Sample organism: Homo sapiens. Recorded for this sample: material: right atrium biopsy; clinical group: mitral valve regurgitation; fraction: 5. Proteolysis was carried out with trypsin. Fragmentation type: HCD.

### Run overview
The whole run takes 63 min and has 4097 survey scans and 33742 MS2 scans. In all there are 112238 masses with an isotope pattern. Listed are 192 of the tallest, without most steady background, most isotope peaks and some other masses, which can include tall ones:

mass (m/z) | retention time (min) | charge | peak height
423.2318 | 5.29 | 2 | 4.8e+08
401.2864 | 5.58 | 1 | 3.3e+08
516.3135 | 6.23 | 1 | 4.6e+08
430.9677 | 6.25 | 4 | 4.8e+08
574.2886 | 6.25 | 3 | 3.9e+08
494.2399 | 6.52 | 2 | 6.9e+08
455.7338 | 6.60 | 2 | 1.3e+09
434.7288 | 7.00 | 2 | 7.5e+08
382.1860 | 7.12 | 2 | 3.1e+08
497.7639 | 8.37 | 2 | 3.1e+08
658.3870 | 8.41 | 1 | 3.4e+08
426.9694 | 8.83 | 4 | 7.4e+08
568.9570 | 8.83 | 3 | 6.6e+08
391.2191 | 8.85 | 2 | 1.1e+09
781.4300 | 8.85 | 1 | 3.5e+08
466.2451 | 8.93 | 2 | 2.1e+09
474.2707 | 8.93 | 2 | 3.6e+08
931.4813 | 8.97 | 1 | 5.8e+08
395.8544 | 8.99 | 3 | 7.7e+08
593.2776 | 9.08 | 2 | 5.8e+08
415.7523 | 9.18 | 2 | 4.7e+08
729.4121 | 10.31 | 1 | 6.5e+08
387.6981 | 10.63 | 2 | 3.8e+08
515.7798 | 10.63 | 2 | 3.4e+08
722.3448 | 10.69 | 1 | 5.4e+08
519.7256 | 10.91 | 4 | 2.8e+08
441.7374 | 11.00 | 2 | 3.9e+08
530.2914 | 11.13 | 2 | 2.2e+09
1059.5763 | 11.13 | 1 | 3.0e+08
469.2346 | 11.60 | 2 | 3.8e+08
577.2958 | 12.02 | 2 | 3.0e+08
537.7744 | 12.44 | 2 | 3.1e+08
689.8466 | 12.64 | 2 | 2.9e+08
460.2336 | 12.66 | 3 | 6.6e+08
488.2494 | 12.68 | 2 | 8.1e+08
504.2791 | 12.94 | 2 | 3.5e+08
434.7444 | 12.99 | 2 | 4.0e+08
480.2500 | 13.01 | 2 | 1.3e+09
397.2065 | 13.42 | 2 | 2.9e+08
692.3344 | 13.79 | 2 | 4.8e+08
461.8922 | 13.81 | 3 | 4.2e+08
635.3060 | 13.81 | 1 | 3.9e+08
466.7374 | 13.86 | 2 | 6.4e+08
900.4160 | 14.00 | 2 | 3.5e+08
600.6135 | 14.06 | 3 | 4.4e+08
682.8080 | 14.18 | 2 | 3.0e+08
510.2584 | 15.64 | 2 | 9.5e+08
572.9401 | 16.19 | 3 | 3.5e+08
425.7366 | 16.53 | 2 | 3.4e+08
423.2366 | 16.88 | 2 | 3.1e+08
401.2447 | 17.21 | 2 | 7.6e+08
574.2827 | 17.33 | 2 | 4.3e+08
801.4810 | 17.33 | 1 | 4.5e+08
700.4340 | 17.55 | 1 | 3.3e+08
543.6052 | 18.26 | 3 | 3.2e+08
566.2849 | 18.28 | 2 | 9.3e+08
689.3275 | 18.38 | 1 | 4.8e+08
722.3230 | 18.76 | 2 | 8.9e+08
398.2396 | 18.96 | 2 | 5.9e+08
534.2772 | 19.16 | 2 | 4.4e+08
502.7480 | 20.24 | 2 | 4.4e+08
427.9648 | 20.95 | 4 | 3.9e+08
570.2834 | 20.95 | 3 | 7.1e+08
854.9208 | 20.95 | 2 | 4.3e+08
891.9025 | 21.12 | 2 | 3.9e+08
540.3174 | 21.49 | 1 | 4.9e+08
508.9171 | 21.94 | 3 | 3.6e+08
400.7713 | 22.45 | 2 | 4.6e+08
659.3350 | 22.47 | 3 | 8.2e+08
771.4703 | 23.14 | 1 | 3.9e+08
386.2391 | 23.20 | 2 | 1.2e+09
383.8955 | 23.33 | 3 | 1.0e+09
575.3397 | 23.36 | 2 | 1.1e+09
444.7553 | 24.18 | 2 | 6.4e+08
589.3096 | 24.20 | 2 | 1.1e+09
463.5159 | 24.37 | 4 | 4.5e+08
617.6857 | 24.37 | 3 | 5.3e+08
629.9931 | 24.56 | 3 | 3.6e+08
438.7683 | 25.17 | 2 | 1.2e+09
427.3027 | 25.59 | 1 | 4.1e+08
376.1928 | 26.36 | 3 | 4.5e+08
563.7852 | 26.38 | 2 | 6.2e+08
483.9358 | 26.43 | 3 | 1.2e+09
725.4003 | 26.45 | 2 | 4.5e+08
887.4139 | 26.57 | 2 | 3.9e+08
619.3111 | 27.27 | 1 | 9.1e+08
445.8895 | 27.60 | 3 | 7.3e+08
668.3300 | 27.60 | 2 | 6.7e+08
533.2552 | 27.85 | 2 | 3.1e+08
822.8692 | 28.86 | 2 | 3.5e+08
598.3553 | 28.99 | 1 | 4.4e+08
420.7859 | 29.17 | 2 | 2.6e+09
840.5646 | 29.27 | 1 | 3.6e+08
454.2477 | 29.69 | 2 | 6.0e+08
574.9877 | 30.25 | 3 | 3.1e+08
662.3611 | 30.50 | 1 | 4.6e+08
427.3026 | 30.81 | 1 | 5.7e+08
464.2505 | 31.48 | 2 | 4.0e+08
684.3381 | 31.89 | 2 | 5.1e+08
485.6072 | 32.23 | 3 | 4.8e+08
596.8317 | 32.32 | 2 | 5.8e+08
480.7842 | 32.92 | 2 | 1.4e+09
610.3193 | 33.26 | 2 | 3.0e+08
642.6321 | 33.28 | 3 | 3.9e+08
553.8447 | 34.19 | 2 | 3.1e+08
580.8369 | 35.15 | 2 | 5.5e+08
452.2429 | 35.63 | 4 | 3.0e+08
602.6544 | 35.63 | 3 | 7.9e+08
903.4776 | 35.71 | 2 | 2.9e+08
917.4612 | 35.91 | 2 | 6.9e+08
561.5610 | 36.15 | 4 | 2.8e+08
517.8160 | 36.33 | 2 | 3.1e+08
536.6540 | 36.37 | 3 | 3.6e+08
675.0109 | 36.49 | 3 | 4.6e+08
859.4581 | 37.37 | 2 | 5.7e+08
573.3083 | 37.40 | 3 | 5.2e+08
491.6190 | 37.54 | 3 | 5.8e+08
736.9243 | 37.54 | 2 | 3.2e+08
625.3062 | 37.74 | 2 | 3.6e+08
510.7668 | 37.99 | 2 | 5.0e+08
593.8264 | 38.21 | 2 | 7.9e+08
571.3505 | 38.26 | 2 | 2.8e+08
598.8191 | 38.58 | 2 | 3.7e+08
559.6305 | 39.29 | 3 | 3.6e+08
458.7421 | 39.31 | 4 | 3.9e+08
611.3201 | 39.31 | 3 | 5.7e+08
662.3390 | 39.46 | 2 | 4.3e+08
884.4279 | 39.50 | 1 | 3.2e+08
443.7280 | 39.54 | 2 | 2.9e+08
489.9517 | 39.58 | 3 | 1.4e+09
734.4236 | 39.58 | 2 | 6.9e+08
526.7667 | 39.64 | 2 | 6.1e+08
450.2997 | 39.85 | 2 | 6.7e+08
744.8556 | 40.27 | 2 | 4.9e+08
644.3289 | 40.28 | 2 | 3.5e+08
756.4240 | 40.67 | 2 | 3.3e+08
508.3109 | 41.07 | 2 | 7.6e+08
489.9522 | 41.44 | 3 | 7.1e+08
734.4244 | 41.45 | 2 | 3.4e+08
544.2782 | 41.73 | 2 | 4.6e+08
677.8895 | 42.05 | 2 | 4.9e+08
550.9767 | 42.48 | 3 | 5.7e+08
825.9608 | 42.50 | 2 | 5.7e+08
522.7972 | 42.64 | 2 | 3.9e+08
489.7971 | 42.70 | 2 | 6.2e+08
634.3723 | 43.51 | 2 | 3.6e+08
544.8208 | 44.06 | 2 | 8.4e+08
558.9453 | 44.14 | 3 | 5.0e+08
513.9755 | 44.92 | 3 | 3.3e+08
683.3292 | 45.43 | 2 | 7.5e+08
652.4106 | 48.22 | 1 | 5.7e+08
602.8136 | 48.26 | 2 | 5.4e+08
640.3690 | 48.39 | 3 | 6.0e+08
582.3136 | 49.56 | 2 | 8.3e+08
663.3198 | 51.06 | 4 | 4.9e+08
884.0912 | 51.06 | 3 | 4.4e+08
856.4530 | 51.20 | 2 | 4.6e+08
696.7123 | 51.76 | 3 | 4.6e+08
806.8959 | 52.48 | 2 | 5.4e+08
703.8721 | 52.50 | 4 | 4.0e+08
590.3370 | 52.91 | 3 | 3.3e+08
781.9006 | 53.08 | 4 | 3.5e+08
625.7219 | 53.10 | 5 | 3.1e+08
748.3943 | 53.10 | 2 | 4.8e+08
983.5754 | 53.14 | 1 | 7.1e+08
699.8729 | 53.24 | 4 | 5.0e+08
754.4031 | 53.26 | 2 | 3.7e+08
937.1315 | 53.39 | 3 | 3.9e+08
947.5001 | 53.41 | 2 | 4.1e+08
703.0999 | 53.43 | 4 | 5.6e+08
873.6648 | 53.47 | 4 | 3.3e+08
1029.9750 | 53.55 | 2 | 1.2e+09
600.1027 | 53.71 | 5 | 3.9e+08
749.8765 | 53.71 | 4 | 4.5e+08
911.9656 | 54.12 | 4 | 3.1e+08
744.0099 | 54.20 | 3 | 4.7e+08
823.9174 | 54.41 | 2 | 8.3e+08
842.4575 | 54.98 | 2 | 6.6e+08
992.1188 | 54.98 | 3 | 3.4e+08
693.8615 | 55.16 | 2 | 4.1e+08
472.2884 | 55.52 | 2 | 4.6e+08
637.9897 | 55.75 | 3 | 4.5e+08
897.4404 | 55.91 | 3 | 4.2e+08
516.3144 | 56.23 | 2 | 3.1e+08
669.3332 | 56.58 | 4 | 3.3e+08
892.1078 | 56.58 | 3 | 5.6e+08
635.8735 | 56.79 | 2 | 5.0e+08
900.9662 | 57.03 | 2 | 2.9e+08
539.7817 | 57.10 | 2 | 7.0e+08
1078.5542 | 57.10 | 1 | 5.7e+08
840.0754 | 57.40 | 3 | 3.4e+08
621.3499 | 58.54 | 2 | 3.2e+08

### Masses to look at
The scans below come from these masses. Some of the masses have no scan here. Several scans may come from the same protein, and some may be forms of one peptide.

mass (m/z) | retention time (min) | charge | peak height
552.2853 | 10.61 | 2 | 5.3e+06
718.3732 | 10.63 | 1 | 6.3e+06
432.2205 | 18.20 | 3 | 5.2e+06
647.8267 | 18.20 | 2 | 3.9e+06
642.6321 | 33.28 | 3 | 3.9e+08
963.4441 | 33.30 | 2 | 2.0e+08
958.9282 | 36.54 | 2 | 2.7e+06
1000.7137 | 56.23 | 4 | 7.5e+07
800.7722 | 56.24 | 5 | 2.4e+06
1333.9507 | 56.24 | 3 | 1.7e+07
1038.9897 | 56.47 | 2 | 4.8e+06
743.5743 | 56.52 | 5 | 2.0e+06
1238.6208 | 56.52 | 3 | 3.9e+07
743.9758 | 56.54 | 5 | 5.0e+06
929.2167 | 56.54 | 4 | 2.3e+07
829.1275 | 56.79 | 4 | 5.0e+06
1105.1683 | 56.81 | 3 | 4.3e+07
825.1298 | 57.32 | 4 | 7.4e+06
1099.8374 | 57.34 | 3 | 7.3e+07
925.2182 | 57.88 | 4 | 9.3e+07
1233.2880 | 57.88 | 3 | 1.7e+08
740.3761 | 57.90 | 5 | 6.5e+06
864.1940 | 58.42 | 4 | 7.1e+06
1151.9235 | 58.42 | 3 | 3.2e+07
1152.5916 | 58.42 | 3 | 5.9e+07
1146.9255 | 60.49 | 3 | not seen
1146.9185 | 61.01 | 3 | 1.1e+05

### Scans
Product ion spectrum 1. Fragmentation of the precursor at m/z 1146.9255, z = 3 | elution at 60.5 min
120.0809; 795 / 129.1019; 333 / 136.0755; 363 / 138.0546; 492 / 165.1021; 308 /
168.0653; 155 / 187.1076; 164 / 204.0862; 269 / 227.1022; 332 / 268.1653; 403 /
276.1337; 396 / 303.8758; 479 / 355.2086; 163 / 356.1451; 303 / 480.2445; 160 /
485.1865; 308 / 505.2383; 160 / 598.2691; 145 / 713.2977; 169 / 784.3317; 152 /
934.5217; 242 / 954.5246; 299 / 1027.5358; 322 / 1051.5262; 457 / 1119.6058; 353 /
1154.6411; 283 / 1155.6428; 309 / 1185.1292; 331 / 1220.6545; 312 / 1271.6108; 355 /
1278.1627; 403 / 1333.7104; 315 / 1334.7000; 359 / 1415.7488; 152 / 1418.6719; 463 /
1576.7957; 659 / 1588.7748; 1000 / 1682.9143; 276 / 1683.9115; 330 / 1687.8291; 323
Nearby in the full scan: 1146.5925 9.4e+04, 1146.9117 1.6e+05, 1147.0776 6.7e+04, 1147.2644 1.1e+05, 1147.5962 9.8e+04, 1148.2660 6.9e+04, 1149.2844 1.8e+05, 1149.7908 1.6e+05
Peak labels:
- y4, 480.24
- y8, 954.52
- y10, 1154.64
- y12, 1415.75
- y15, 1682.91
- y17++, 934.52
- y20++, 1119.61
- y21++, 1185.13
- y22++, 1220.65
- y23++, 1278.16
- y24++, 1334.70
- y28++, 1576.80
- y28+++, 1051.53
- b2, 187.11
- y1-H2O, 129.10
- b3-H2O, 268.17
- PEE internal, 356.15
- PEEE internal, 485.19
- PEEEL internal, 598.27
- PEEELD internal, 713.30
- Imm-F, 120.08
- y10 M+1, 1155.64
- y15 M+1, 1683.91
Best candidate: VSVPEEELDAMLQEGKGPINFTVFLTLFGEK via the M+1 peak, 90%

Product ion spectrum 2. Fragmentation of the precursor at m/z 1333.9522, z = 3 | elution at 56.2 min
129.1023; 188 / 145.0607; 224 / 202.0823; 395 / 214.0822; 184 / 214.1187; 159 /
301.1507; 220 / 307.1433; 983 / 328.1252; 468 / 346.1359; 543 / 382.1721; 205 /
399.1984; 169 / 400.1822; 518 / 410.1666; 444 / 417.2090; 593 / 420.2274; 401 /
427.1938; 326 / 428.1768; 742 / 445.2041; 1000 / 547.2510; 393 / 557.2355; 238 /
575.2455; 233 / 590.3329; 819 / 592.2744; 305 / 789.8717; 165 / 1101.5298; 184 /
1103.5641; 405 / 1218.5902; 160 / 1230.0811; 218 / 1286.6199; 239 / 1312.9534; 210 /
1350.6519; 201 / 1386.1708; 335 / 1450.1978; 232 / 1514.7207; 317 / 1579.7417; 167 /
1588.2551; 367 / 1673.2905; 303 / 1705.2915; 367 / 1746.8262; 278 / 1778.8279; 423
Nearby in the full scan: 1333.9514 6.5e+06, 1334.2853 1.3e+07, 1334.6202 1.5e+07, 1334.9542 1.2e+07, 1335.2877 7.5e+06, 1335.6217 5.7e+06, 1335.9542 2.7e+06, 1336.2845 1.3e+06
Peak labels:
- y2, 307.14
- y3, 420.23
- y5, 590.33
- y9, 1103.56
- y10, 1218.59
- y13++, 789.87
- b2, 145.06
- b4, 346.14
- b5, 445.20
- b6, 592.27
- y1-H2O, 129.10
- y15-H2O, 1778.83
- b3-H2O, 214.08
- b4-H2O, 328.13
- b5-H2O, 427.19
- b5-NH3, 428.18
- b6-NH3, 575.25
- a5, 417.21
- SN internal, 202.08
- NV internal, 214.12
- SNV internal, 301.15
Best candidate: GSSNVFSM[+15.9949]FEQAQIQEFKEAFSC[+57.0215]IDQNRDGIIC[+57.0215]K, 90%

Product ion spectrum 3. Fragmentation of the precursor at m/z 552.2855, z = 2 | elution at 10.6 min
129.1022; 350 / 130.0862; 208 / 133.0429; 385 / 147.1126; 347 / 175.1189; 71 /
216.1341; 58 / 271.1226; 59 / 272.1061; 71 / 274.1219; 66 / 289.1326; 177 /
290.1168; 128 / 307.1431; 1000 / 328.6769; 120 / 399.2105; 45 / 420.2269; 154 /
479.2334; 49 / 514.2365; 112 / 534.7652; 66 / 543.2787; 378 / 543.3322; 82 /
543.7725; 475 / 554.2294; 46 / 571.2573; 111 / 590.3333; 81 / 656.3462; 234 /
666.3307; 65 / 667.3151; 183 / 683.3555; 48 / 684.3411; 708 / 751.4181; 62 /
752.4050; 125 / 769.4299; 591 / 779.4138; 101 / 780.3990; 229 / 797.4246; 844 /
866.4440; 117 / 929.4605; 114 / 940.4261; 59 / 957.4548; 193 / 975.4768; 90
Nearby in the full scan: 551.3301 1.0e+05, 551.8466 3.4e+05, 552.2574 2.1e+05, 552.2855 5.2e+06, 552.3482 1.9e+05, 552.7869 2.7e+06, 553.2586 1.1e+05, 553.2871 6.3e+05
Relative to scan 2, the neutral mass is about 2896.28 Da lighter. The peaks in common include scan 2's y2, y3 and y5.
Peak labels:
- y1, 147.11
- y2, 307.14
- y3, 420.23
- y5, 590.33
- b3, 399.21
- b4, 514.24
- b5, 571.26
- b6, 684.34
- b7, 797.42
- b8, 957.45
- b8++, 479.23
- y1-H2O, 129.10
- y1-NH3, 130.09
- y2-H2O, 289.13
- y2-NH3, 290.12
- b5-NH3, 554.23
- b6-H2O, 666.33
- b6-NH3, 667.32
- b7-H2O, 779.41
- b7-NH3, 780.40
- b8-NH3, 940.43
- a6, 656.35
- a7, 769.43
- a8, 929.46
- precursor-H2O++, 543.28
- precursor-NH3++, 543.77
- IC[+57.0215] internal, 274.12
- Imm-C(cam), 133.04
Best candidate: QNRDGIIC[+57.0215]K, 99%

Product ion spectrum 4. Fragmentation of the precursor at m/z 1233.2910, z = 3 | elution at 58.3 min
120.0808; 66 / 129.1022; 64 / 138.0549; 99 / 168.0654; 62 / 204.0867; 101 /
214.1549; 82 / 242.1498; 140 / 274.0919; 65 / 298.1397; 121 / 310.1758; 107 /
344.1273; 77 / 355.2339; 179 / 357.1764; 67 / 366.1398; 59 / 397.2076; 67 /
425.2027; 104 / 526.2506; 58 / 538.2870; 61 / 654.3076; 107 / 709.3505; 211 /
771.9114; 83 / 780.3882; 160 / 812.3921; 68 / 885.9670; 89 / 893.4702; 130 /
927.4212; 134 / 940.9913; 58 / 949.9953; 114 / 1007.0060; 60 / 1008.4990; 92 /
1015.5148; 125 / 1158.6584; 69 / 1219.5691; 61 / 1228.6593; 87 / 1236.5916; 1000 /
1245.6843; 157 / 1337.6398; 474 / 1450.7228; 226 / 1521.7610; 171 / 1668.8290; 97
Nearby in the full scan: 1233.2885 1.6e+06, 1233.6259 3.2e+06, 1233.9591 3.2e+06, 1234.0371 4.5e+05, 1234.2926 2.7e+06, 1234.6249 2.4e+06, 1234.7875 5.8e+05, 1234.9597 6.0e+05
Peak labels:
- y2, 310.18
- y3, 425.20
- y4, 538.29
- y6, 709.35
- y7, 780.39
- y8, 893.47
- y9, 1008.50
- y11, 1236.59
- y12, 1337.64
- y13, 1450.72
- y14, 1521.76
- y15, 1668.83
- b2, 242.15
- b3, 355.23
- b10, 1158.66
- b11, 1245.68
- b14++, 771.91
- b16++, 885.97
- b17++, 950.00
- b18++, 1015.51
- y1-H2O, 129.10
- y11-NH3, 1219.57
- b11-NH3, 1228.66
- b17-H2O++, 940.99
- b18-NH3++, 1007.01
- a2, 214.15
- PAE internal, 298.14
- PMD internal, 344.13
- VEQ internal, 357.18
- PAEV internal, 397.21
- PAEVE internal, 526.25
- PAEVEQ internal, 654.31
- Imm-F, 120.08
Best candidate: QLLLTQADKFSPAEVEQMFALTPMDLAGNIDYK, 99%

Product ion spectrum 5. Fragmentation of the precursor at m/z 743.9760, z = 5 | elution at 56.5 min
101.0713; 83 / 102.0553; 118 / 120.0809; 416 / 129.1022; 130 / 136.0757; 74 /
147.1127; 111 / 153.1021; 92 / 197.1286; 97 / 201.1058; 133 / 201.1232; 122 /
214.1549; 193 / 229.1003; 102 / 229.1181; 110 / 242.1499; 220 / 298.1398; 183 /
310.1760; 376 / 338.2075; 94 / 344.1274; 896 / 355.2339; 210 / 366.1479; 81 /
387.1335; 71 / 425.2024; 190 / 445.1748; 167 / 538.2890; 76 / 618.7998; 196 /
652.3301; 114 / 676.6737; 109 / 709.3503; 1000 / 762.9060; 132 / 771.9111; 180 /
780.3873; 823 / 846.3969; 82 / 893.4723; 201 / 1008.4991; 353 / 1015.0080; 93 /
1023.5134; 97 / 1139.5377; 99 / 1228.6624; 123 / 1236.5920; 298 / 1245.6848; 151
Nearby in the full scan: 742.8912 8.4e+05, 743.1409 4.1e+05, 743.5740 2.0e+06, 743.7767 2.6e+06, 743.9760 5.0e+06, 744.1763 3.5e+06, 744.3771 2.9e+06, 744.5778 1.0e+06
Peak labels:
- y1, 147.11
- y2, 310.18
- y3, 425.20
- y4, 538.29
- y5, 652.33
- y6, 709.35
- y7, 780.39
- y8, 893.47
- y9, 1008.50
- y10, 1139.54
- y11, 1236.59
- y11++, 618.80
- b2, 242.15
- b3, 355.23
- b11, 1245.68
- b14++, 771.91
- b18++, 1023.51
- y1-H2O, 129.10
- b3-NH3, 338.21
- b11-NH3, 1228.66
- b14-H2O++, 762.91
- b18-NH3++, 1015.01
- a1, 101.07
- a2, 214.15
- PM-CO internal, 201.11
- EV-CO internal, 201.12
- PM internal, 229.10
- EV internal, 229.12
- PAE internal, 298.14
- PMD internal, 344.13
- M[+15.9949]FA internal, 366.15
- TPMD internal, 445.17
- Imm-E, 102.06
- Imm-F, 120.08
- Imm-Y, 136.08
Best candidate: QLLLTQADKFSPAEVEQM[+15.9949]FALTPMDLAGNIDYK via the M+2 peak, 98%

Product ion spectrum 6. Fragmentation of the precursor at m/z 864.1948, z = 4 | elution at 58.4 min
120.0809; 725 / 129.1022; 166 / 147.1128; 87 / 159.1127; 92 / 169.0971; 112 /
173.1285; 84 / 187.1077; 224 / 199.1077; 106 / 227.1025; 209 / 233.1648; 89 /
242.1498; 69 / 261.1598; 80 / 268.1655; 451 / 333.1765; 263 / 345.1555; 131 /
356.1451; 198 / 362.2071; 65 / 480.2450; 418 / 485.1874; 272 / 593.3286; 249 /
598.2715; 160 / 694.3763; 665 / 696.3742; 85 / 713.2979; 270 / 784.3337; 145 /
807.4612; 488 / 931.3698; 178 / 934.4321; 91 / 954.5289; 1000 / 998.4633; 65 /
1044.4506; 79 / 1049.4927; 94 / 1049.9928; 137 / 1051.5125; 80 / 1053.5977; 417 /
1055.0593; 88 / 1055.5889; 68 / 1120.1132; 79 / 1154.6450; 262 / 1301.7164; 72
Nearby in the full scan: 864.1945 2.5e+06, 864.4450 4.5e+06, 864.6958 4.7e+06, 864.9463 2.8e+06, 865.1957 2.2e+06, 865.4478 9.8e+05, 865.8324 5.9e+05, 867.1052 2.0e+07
Peak labels:
- y1, 147.11
- y3, 333.18
- y4, 480.25
- y5, 593.33
- y6, 694.38
- y7, 807.46
- y8, 954.53
- y9, 1053.60
- y10, 1154.65
- y11, 1301.72
- b2, 187.11
- b9, 998.46
- y1-H2O, 129.10
- b2-H2O, 169.10
- b3-H2O, 268.17
- a2, 159.11
- PE-CO internal, 199.11
- PE internal, 227.10
- FL-CO internal, 233.16
- LQ internal, 242.15
- FL internal, 261.16
- PEE internal, 356.15
- FLT internal, 362.21
- PEEE internal, 485.19
- PEEEL internal, 598.27
- PEEELD internal, 713.30
- Imm-F, 120.08
Best candidate: VSVPEEELDAM[+15.9949]LQEGKGPINFTVFLTLFGEK, 90%

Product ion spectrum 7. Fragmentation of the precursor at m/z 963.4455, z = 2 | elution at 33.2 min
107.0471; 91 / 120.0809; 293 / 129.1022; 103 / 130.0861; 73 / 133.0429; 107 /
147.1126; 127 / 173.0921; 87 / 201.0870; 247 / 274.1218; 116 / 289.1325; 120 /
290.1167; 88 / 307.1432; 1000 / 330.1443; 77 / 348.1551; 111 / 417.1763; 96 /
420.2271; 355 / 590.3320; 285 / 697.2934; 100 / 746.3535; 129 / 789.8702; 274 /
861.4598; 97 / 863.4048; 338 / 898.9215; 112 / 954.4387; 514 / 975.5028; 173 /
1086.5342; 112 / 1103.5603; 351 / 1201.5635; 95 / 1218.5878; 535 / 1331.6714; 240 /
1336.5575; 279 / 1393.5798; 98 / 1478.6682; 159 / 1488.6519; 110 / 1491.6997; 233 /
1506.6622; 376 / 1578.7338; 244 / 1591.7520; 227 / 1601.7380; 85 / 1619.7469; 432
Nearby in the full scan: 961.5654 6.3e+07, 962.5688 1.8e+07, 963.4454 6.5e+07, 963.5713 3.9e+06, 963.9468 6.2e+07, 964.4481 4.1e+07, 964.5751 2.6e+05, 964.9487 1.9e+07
Compared with scan 3, the neutral mass is about 822.32 Da heavier. The peaks in common include that scan's y1, y2, y3 and y5. Moved by the same mass: that scan's b4 to 1336.56 (b11 here), b5 to 1393.58 (b12 here), b6 to 1506.66 (b13 here), b7 to 1619.75 (b14 here).
Peak labels:
- y1, 147.11
- y2, 307.14
- y3, 420.23
- y5, 590.33
- y7, 861.46
- y8, 975.50
- y9, 1103.56
- y10, 1218.59
- y11, 1331.67
- y12, 1491.70
- y12++, 746.35
- y13, 1578.73
- y13++, 789.87
- y14++, 863.40
- y15++, 898.92
- b2, 201.09
- b3, 348.16
- b11, 1336.56
- b12, 1393.58
- b12++, 697.29
- b13, 1506.66
- b14, 1619.75
- y1-H2O, 129.10
- y1-NH3, 130.09
- y2-H2O, 289.13
- y2-NH3, 290.12
- y9-NH3, 1086.53
- y10-NH3, 1201.56
- b3-H2O, 330.14
- b4-H2O, 417.18
- b13-H2O, 1488.65
- b14-H2O, 1601.74
- a2, 173.09
- a13, 1478.67
- a14, 1591.75
- precursor-H2O++, 954.44
- C[+57.0215]I internal, 274.12
- Imm-F, 120.08
- Imm-C(cam), 133.04
Best candidate: EAFSC[+57.0215]IDQNRDGIIC[+57.0215]K, 99%

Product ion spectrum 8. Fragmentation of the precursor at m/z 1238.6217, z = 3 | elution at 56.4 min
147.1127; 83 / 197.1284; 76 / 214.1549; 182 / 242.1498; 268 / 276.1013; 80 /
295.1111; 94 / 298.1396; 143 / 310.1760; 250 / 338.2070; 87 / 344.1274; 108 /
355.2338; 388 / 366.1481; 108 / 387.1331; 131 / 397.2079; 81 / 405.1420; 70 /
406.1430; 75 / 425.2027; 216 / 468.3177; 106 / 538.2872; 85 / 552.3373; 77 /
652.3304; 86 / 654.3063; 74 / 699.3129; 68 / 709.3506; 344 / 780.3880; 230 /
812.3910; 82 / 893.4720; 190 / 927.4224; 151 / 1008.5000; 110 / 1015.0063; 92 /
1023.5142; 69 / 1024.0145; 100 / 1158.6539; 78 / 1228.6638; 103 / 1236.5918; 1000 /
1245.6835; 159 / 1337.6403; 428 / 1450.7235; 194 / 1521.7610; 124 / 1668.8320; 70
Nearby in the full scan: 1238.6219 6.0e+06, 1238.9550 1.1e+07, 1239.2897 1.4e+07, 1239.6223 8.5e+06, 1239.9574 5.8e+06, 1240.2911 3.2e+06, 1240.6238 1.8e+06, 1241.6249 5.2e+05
Compared with scan 4, this peptide measures about 15.99 Da heavier. Shared peaks include that scan's y7, y8, y9, y11, y12, y13, y14 and y15. Moved by the same mass, divided by the ion's charge: that scan's b18++ to 1023.51.
Peak labels:
- y1, 147.11
- y2, 310.18
- y3, 425.20
- y4, 538.29
- y5, 652.33
- y6, 709.35
- y7, 780.39
- y8, 893.47
- y9, 1008.50
- y11, 1236.59
- y12, 1337.64
- y13, 1450.72
- y14, 1521.76
- y15, 1668.83
- b2, 242.15
- b3, 355.23
- b4, 468.32
- b10, 1158.65
- b11, 1245.68
- b18++, 1023.51
- b3-NH3, 338.21
- b5-NH3, 552.34
- b11-NH3, 1228.66
- b18-NH3++, 1015.01
- a2, 214.15
- QM[+15.9949] internal, 276.10
- M[+15.9949]F internal, 295.11
- PAE internal, 298.14
- PMD internal, 344.13
- M[+15.9949]FA internal, 366.15
- EQM[+15.9949]-H2O internal, 387.13
- PAEV internal, 397.21
- EQM[+15.9949] internal, 405.14
- PAEVEQ internal, 654.31
- b18++ M+1, 1024.01
Best candidate: QLLLTQADKFSPAEVEQM[+15.9949]FALTPMDLAGNIDYK, 99%

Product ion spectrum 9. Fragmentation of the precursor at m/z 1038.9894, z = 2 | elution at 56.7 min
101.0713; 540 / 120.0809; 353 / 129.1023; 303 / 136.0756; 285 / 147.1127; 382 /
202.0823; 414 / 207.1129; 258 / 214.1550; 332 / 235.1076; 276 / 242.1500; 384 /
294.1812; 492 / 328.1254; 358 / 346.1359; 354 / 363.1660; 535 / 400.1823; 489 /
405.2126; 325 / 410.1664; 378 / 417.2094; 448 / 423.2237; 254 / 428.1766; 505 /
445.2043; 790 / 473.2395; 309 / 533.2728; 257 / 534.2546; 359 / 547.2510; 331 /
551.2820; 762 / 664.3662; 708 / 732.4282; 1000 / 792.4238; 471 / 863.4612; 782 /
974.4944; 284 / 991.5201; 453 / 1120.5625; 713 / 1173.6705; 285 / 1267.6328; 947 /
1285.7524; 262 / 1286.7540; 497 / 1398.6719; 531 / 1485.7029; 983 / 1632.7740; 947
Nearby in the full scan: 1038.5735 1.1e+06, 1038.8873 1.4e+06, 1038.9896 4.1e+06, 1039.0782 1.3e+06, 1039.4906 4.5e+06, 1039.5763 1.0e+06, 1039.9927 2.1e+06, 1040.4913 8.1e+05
Peak labels:
- y1, 147.11
- y2, 294.18
- y3, 423.22
- y4, 551.28
- y5, 664.37
- y6, 792.42
- y7, 863.46
- y8, 991.52
- y9, 1120.56
- y10, 1267.63
- y11, 1398.67
- y12, 1485.70
- y13, 1632.77
- b4, 346.14
- b5, 445.20
- y1-H2O, 129.10
- y3-H2O, 405.21
- y4-H2O, 533.27
- y4-NH3, 534.25
- y8-NH3, 974.49
- b4-H2O, 328.13
- b5-NH3, 428.18
- a5, 417.21
- SN internal, 202.08
- FS-CO internal, 207.11
- QI-CO internal, 214.16
- FS internal, 235.11
- QI internal, 242.15
- Imm-Q, 101.07
- Imm-F, 120.08
Best candidate: GSSNVFSMFEQAQIQEFK, 99%

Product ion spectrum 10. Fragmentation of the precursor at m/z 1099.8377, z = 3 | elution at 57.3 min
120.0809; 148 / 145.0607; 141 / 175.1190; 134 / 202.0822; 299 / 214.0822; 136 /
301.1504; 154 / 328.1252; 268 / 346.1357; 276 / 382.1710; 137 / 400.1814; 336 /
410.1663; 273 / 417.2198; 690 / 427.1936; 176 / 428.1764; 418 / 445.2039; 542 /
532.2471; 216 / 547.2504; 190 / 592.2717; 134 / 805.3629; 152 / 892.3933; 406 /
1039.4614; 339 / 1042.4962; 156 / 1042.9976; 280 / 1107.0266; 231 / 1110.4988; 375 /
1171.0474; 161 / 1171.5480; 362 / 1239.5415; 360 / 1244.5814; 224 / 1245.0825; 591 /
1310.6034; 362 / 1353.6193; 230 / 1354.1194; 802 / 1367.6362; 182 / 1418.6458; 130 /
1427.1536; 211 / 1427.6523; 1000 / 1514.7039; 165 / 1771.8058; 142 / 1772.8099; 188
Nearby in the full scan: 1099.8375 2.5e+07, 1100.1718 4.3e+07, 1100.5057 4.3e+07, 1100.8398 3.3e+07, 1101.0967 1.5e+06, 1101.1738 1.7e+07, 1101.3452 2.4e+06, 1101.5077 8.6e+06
Against scan 9, this peptide measures about 1220.53 Da heavier. Shared peaks include that scan's b4 and b5. Shifted by that mass: that scan's y1 to 1367.64 (y11 here), y2 to 1514.70 (y12 here), y4 to 1771.81 (y14 here).
Peak labels:
- y1, 175.12
- y3, 417.22
- y4, 532.25
- y6, 805.36
- y7, 892.39
- y8, 1039.46
- y9, 1110.50
- y10, 1239.54
- y11, 1367.64
- y12, 1514.70
- y14, 1771.81
- y17++, 1042.50
- y19++, 1171.05
- y20++, 1244.58
- y22++, 1353.62
- y23++, 1427.15
- b2, 145.06
- b4, 346.14
- b5, 445.20
- b6, 592.27
- y23-NH3++, 1418.65
- b3-H2O, 214.08
- b4-H2O, 328.13
- b5-H2O, 427.19
- b5-NH3, 428.18
- SN internal, 202.08
- SNV internal, 301.15
- Imm-F, 120.08
- y17++ M+1, 1043.00
- y19++ M+1, 1171.55
- y20++ M+1, 1245.08
- y14 M+1, 1772.81
Best candidate: GSSNVFSMFEQAQIQEFKEAFSC[+57.0215]IDQNR, 99%

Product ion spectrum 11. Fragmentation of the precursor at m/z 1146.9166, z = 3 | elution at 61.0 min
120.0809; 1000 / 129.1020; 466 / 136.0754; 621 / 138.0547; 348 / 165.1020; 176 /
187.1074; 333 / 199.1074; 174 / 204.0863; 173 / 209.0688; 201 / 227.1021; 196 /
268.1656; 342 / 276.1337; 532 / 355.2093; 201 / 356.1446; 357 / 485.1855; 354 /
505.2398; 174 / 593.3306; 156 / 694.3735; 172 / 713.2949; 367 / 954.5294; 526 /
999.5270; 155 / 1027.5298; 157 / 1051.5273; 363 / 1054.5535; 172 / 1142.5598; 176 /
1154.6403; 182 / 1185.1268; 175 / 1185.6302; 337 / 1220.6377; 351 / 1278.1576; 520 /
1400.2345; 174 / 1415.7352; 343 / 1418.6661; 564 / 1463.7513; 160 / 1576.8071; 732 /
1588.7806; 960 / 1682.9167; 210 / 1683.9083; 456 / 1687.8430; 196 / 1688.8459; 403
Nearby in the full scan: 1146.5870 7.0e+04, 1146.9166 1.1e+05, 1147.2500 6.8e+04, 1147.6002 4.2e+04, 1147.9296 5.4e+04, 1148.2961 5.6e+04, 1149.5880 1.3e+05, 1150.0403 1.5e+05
Peak labels:
- y5, 593.33
- y6, 694.37
- y8, 954.53
- y10, 1154.64
- y12, 1415.74
- y15, 1682.92
- y21++, 1185.13
- y22++, 1220.64
- y23++, 1278.16
- y26++, 1463.75
- y28++, 1576.81
- y28+++, 1051.53
- b2, 187.11
- b21++, 1142.56
- y1-H2O, 129.10
- y19-NH3++, 1054.55
- b3-H2O, 268.17
- PE-CO internal, 199.11
- PE internal, 227.10
- PEE internal, 356.14
- PEEE internal, 485.19
- PEEELD internal, 713.29
- Imm-F, 120.08
- y21++ M+1, 1185.63
- y15 M+1, 1683.91
Best candidate: VSVPEEELDAMLQEGKGPINFTVFLTLFGEK via the M+1 peak, 90%

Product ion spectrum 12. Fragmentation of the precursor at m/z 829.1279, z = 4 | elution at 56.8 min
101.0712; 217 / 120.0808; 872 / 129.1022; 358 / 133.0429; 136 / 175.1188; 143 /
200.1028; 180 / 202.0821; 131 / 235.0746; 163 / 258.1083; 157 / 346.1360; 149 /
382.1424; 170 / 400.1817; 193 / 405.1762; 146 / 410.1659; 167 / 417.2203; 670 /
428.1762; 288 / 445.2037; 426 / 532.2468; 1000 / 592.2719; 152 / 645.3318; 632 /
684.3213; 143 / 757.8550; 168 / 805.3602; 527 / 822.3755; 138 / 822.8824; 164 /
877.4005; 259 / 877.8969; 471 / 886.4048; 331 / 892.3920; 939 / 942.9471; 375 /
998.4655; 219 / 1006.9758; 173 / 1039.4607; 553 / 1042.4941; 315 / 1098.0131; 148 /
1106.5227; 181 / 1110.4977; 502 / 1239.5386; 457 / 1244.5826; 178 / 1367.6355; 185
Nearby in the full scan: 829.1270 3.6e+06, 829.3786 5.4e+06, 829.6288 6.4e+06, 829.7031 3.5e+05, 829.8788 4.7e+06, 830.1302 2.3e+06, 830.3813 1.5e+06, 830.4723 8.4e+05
Against scan 10, the neutral mass is about 15.99 Da heavier. Shared peaks include scan 10's y6, y7, y8, y9, y10, y11, y17++ and y20++.
Peak labels:
- y1, 175.12
- y3, 417.22
- y4, 532.25
- y5, 645.33
- y6, 805.36
- y7, 892.39
- y8, 1039.46
- y9, 1110.50
- y10, 1239.54
- y11, 1367.64
- y11++, 684.32
- y12++, 757.86
- y13++, 822.38
- y14++, 886.40
- y15++, 942.95
- y16++, 1006.98
- y17++, 1042.49
- y18++, 1106.52
- y20++, 1244.58
- b4, 346.14
- b5, 445.20
- b6, 592.27
- y14-H2O++, 877.40
- y14-NH3++, 877.90
- y16-NH3++, 998.47
- y18-NH3++, 1098.01
- b5-NH3, 428.18
- QA internal, 200.10
- SN internal, 202.08
- SM[+15.9949] internal, 235.07
- EQ internal, 258.11
- FSM[+15.9949] internal, 382.14
- FEQ internal, 405.18
- Imm-Q, 101.07
- Imm-F, 120.08
- Imm-C(cam), 133.04
- y13++ M+1, 822.88
Best candidate: GSSNVFSM[+15.9949]FEQAQIQEFKEAFSC[+57.0215]IDQNR, 99%

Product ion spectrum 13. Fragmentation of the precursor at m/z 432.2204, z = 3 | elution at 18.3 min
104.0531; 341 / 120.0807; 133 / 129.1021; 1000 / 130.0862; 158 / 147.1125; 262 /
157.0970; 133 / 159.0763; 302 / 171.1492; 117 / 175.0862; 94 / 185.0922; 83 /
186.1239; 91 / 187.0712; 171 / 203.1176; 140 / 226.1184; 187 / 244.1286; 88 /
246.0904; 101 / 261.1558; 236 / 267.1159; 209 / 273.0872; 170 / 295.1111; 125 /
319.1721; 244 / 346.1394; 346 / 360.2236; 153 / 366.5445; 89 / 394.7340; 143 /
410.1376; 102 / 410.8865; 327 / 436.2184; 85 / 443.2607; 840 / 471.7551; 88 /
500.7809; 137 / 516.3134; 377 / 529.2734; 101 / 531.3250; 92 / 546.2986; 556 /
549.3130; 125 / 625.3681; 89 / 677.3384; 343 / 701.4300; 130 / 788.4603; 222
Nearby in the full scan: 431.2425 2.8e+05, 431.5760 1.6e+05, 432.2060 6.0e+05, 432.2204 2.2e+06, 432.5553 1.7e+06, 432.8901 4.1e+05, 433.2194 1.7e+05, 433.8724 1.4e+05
Peak labels:
- y1, 147.11
- y2, 261.16
- y3, 360.22
- y5, 516.31
- y7, 701.43
- y8, 788.46
- y8++, 394.73
- y9++, 443.26
- b2, 295.11
- b3, 410.14
- y1-H2O, 129.10
- y1-NH3, 130.09
- y2-NH3, 244.13
- b3-CH4SO, 346.14
- a2, 267.12
- precursor-CH4SO+++, 410.89
- GV internal, 157.10
- PS internal, 185.09
- GK internal, 186.12
- Imm-M, 104.05
- Imm-F, 120.08
Best candidate: M[+15.9949]FDPSGKGVVNK, 99%

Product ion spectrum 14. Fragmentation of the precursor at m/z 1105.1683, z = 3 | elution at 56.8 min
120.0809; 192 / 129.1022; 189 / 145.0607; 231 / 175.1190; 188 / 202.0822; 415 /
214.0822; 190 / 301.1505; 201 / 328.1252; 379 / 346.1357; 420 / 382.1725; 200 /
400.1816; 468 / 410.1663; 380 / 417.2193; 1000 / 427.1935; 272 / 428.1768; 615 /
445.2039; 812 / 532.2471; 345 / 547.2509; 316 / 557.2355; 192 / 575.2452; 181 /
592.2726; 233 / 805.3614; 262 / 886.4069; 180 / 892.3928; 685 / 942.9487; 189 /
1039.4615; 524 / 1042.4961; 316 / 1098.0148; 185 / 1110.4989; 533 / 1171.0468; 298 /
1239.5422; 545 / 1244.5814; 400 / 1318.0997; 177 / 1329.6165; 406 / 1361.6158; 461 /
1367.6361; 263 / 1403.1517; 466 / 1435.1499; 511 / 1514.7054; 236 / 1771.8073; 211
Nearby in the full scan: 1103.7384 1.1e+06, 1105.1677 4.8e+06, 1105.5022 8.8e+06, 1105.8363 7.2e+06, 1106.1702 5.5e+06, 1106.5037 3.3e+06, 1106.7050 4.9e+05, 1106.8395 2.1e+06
The same neutral mass as scan 12, at another charge and at about the same time. The peaks in common include scan 12's y8, y9, y10, y11, y14++, y15++, y17++ and y20++.
Peak labels:
- y1, 175.12
- y3, 417.22
- y4, 532.25
- y6, 805.36
- y7, 892.39
- y8, 1039.46
- y9, 1110.50
- y10, 1239.54
- y11, 1367.64
- y12, 1514.71
- y14, 1771.81
- y14++, 886.41
- y15++, 942.95
- y17++, 1042.50
- y19++, 1171.05
- y20++, 1244.58
- y21++, 1318.10
- y22++, 1361.62
- y23++, 1435.15
- b2, 145.06
- b4, 346.14
- b5, 445.20
- b6, 592.27
- y18-NH3++, 1098.01
- y22-CH4SO++, 1329.62
- y23-CH4SO++, 1403.15
- b3-H2O, 214.08
- b4-H2O, 328.13
- b5-H2O, 427.19
- b5-NH3, 428.18
- b6-NH3, 575.25
- SN internal, 202.08
- SNV internal, 301.15
- Imm-F, 120.08
Best candidate: GSSNVFSM[+15.9949]FEQAQIQEFKEAFSC[+57.0215]IDQNR, 99%

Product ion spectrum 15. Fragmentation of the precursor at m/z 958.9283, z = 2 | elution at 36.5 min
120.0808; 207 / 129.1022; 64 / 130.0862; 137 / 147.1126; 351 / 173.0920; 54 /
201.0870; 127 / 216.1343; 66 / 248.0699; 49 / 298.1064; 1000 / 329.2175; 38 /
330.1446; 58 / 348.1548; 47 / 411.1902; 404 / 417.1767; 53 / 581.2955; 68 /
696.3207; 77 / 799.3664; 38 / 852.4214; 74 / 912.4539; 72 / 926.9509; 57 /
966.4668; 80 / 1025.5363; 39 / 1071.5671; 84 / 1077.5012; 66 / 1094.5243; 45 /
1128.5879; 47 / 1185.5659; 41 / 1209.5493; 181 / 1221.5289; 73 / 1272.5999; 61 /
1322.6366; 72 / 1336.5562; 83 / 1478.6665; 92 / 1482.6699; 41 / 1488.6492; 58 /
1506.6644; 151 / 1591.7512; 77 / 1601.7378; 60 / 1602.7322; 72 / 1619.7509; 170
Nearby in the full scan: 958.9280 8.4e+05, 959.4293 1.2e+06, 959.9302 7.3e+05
Against scan 7, this peptide measures about 9.03 Da lighter. Recurring here: scan 7's b2, b3, b11, b13, b14 and y1. Moved by the same mass: that scan's y2 to 298.11, y3 to 411.19, y5 to 581.30, y7 to 852.42, y8 to 966.47.
Peak labels:
- y1, 147.11
- y2, 298.11
- y3, 411.19
- y5, 581.30
- y6, 696.32
- y7, 852.42
- y8, 966.47
- y9, 1094.52
- y10, 1209.55
- y11, 1322.64
- y12, 1482.67
- b2, 201.09
- b3, 348.15
- b10, 1221.53
- b11, 1336.56
- b13, 1506.66
- b14, 1619.75
- y1-H2O, 129.10
- y1-NH3, 130.09
- y9-NH3, 1077.50
- b3-H2O, 330.14
- b4-H2O, 417.18
- b13-H2O, 1488.65
- b14-H2O, 1601.74
- b14-NH3, 1602.73
- a2, 173.09
- a13, 1478.67
- a14, 1591.75
- SC[+57.0215] internal, 248.07
- Imm-F, 120.08
Best candidate: EAFSC[+57.0215]IDQNRDGIIC[+47.9847]K, 90%

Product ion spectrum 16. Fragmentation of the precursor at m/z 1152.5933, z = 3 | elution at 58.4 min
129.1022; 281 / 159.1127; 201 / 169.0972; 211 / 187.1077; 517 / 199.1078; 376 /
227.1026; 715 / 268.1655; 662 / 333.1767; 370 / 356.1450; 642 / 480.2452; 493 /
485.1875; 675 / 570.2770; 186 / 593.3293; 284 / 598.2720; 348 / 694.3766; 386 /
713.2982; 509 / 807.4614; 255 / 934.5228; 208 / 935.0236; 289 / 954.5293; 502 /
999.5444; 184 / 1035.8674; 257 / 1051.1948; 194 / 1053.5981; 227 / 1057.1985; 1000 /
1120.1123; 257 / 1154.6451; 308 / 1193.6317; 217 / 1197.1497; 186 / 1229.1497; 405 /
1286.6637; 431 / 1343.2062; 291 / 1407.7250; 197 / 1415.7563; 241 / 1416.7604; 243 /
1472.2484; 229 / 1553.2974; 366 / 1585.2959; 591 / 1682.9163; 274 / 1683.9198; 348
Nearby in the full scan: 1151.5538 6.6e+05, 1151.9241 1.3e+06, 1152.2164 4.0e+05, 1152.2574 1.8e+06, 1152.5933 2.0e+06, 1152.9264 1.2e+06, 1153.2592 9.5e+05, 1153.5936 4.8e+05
Peak labels:
- y3, 333.18
- y4, 480.25
- y5, 593.33
- y6, 694.38
- y7, 807.46
- y8, 954.53
- y9, 1053.60
- y10, 1154.65
- y12, 1415.76
- y15, 1682.92
- y17++, 934.52
- y20++, 1120.11
- y21++, 1193.63
- y22++, 1229.15
- y23++, 1286.66
- y24++, 1343.21
- y25++, 1407.73
- y26++, 1472.25
- y28++, 1585.30
- y28+++, 1057.20
- b2, 187.11
- y1-H2O, 129.10
- y22-CH4SO++, 1197.15
- y28-CH4SO++, 1553.30
- b2-H2O, 169.10
- b3-H2O, 268.17
- a2, 159.11
- PE-CO internal, 199.11
- PE internal, 227.10
- PEE internal, 356.15
- PEEE internal, 485.19
- PEEEL internal, 598.27
- PEEELD internal, 713.30
- y17++ M+1, 935.02
- y12 M+1, 1416.76
- y15 M+1, 1683.92
Best candidate: VSVPEEELDAM[+15.9949]LQ[+0.9840]EGKGPINFTVFLTLFGEK via the M+1 peak, 75%; or VSVPEEELDAM[+15.9949]LQEGKGPIN[+0.9840]FTVFLTLFGEK via the M+1 peak, 15%

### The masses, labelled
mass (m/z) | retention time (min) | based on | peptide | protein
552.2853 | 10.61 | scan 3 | QNRDGIIC[+57.0215]K | MYL7
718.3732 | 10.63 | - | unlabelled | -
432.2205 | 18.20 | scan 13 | M[+15.9949]FDPSGKGVVNK | MYL7
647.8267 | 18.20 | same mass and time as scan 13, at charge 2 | M[+15.9949]FDPSGKGVVNK | MYL7
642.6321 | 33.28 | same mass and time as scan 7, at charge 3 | EAFSC[+57.0215]IDQNRDGIIC[+57.0215]K | MYL7
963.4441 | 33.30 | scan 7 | EAFSC[+57.0215]IDQNRDGIIC[+57.0215]K | MYL7
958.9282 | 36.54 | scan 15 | EAFSC[+57.0215]IDQNRDGIIC[+47.9847]K | MYL7
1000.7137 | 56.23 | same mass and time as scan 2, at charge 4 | GSSNVFSM[+15.9949]FEQAQIQEFKEAFSC[+57.0215]IDQNRDGIIC[+57.0215]K | MYL7
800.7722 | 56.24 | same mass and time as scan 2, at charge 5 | GSSNVFSM[+15.9949]FEQAQIQEFKEAFSC[+57.0215]IDQNRDGIIC[+57.0215]K | MYL7
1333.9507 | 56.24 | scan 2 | GSSNVFSM[+15.9949]FEQAQIQEFKEAFSC[+57.0215]IDQNRDGIIC[+57.0215]K | MYL7
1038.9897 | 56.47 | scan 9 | GSSNVFSMFEQAQIQEFK | MYL7
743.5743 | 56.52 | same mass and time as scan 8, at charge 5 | QLLLTQADKFSPAEVEQM[+15.9949]FALTPMDLAGNIDYK | MYL7
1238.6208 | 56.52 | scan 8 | QLLLTQADKFSPAEVEQM[+15.9949]FALTPMDLAGNIDYK | MYL7
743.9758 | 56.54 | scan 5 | QLLLTQADKFSPAEVEQM[+15.9949]FALTPMDLAGNIDYK via the M+2 peak | MYL7
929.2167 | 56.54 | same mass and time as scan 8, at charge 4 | QLLLTQADKFSPAEVEQM[+15.9949]FALTPMDLAGNIDYK | MYL7
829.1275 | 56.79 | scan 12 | GSSNVFSM[+15.9949]FEQAQIQEFKEAFSC[+57.0215]IDQNR | MYL7
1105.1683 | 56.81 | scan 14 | GSSNVFSM[+15.9949]FEQAQIQEFKEAFSC[+57.0215]IDQNR | MYL7
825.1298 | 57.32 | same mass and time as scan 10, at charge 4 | GSSNVFSMFEQAQIQEFKEAFSC[+57.0215]IDQNR | MYL7
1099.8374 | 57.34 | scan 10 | GSSNVFSMFEQAQIQEFKEAFSC[+57.0215]IDQNR | MYL7
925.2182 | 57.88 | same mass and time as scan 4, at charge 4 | QLLLTQADKFSPAEVEQMFALTPMDLAGNIDYK | MYL7
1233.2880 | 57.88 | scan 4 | QLLLTQADKFSPAEVEQMFALTPMDLAGNIDYK | MYL7
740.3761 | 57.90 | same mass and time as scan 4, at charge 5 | QLLLTQADKFSPAEVEQMFALTPMDLAGNIDYK | MYL7
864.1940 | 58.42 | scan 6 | VSVPEEELDAM[+15.9949]LQEGKGPINFTVFLTLFGEK | MYL7
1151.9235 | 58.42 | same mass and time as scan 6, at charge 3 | VSVPEEELDAM[+15.9949]LQEGKGPINFTVFLTLFGEK | MYL7
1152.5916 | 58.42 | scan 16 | VSVPEEELDAM[+15.9949]LQ[+0.9840]EGKGPINFTVFLTLFGEK via the M+1 peak (uncertain) | MYL7
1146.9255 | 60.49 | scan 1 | VSVPEEELDAMLQEGKGPINFTVFLTLFGEK via the M+1 peak | MYL7
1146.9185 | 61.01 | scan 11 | VSVPEEELDAMLQEGKGPINFTVFLTLFGEK via the M+1 peak | MYL7

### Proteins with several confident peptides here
- Scans 1, 2, 3, 4, 5, 6, 7, 8, 9, 10, 11, 12, 13, 14, 15 and 16: 8 peptides of Myosin regulatory light chain 2, atrial isoform (MYL7, Q01449). These scans cover residues 21-54, 67-97, 113-124 and 129-161 of its 175 residues.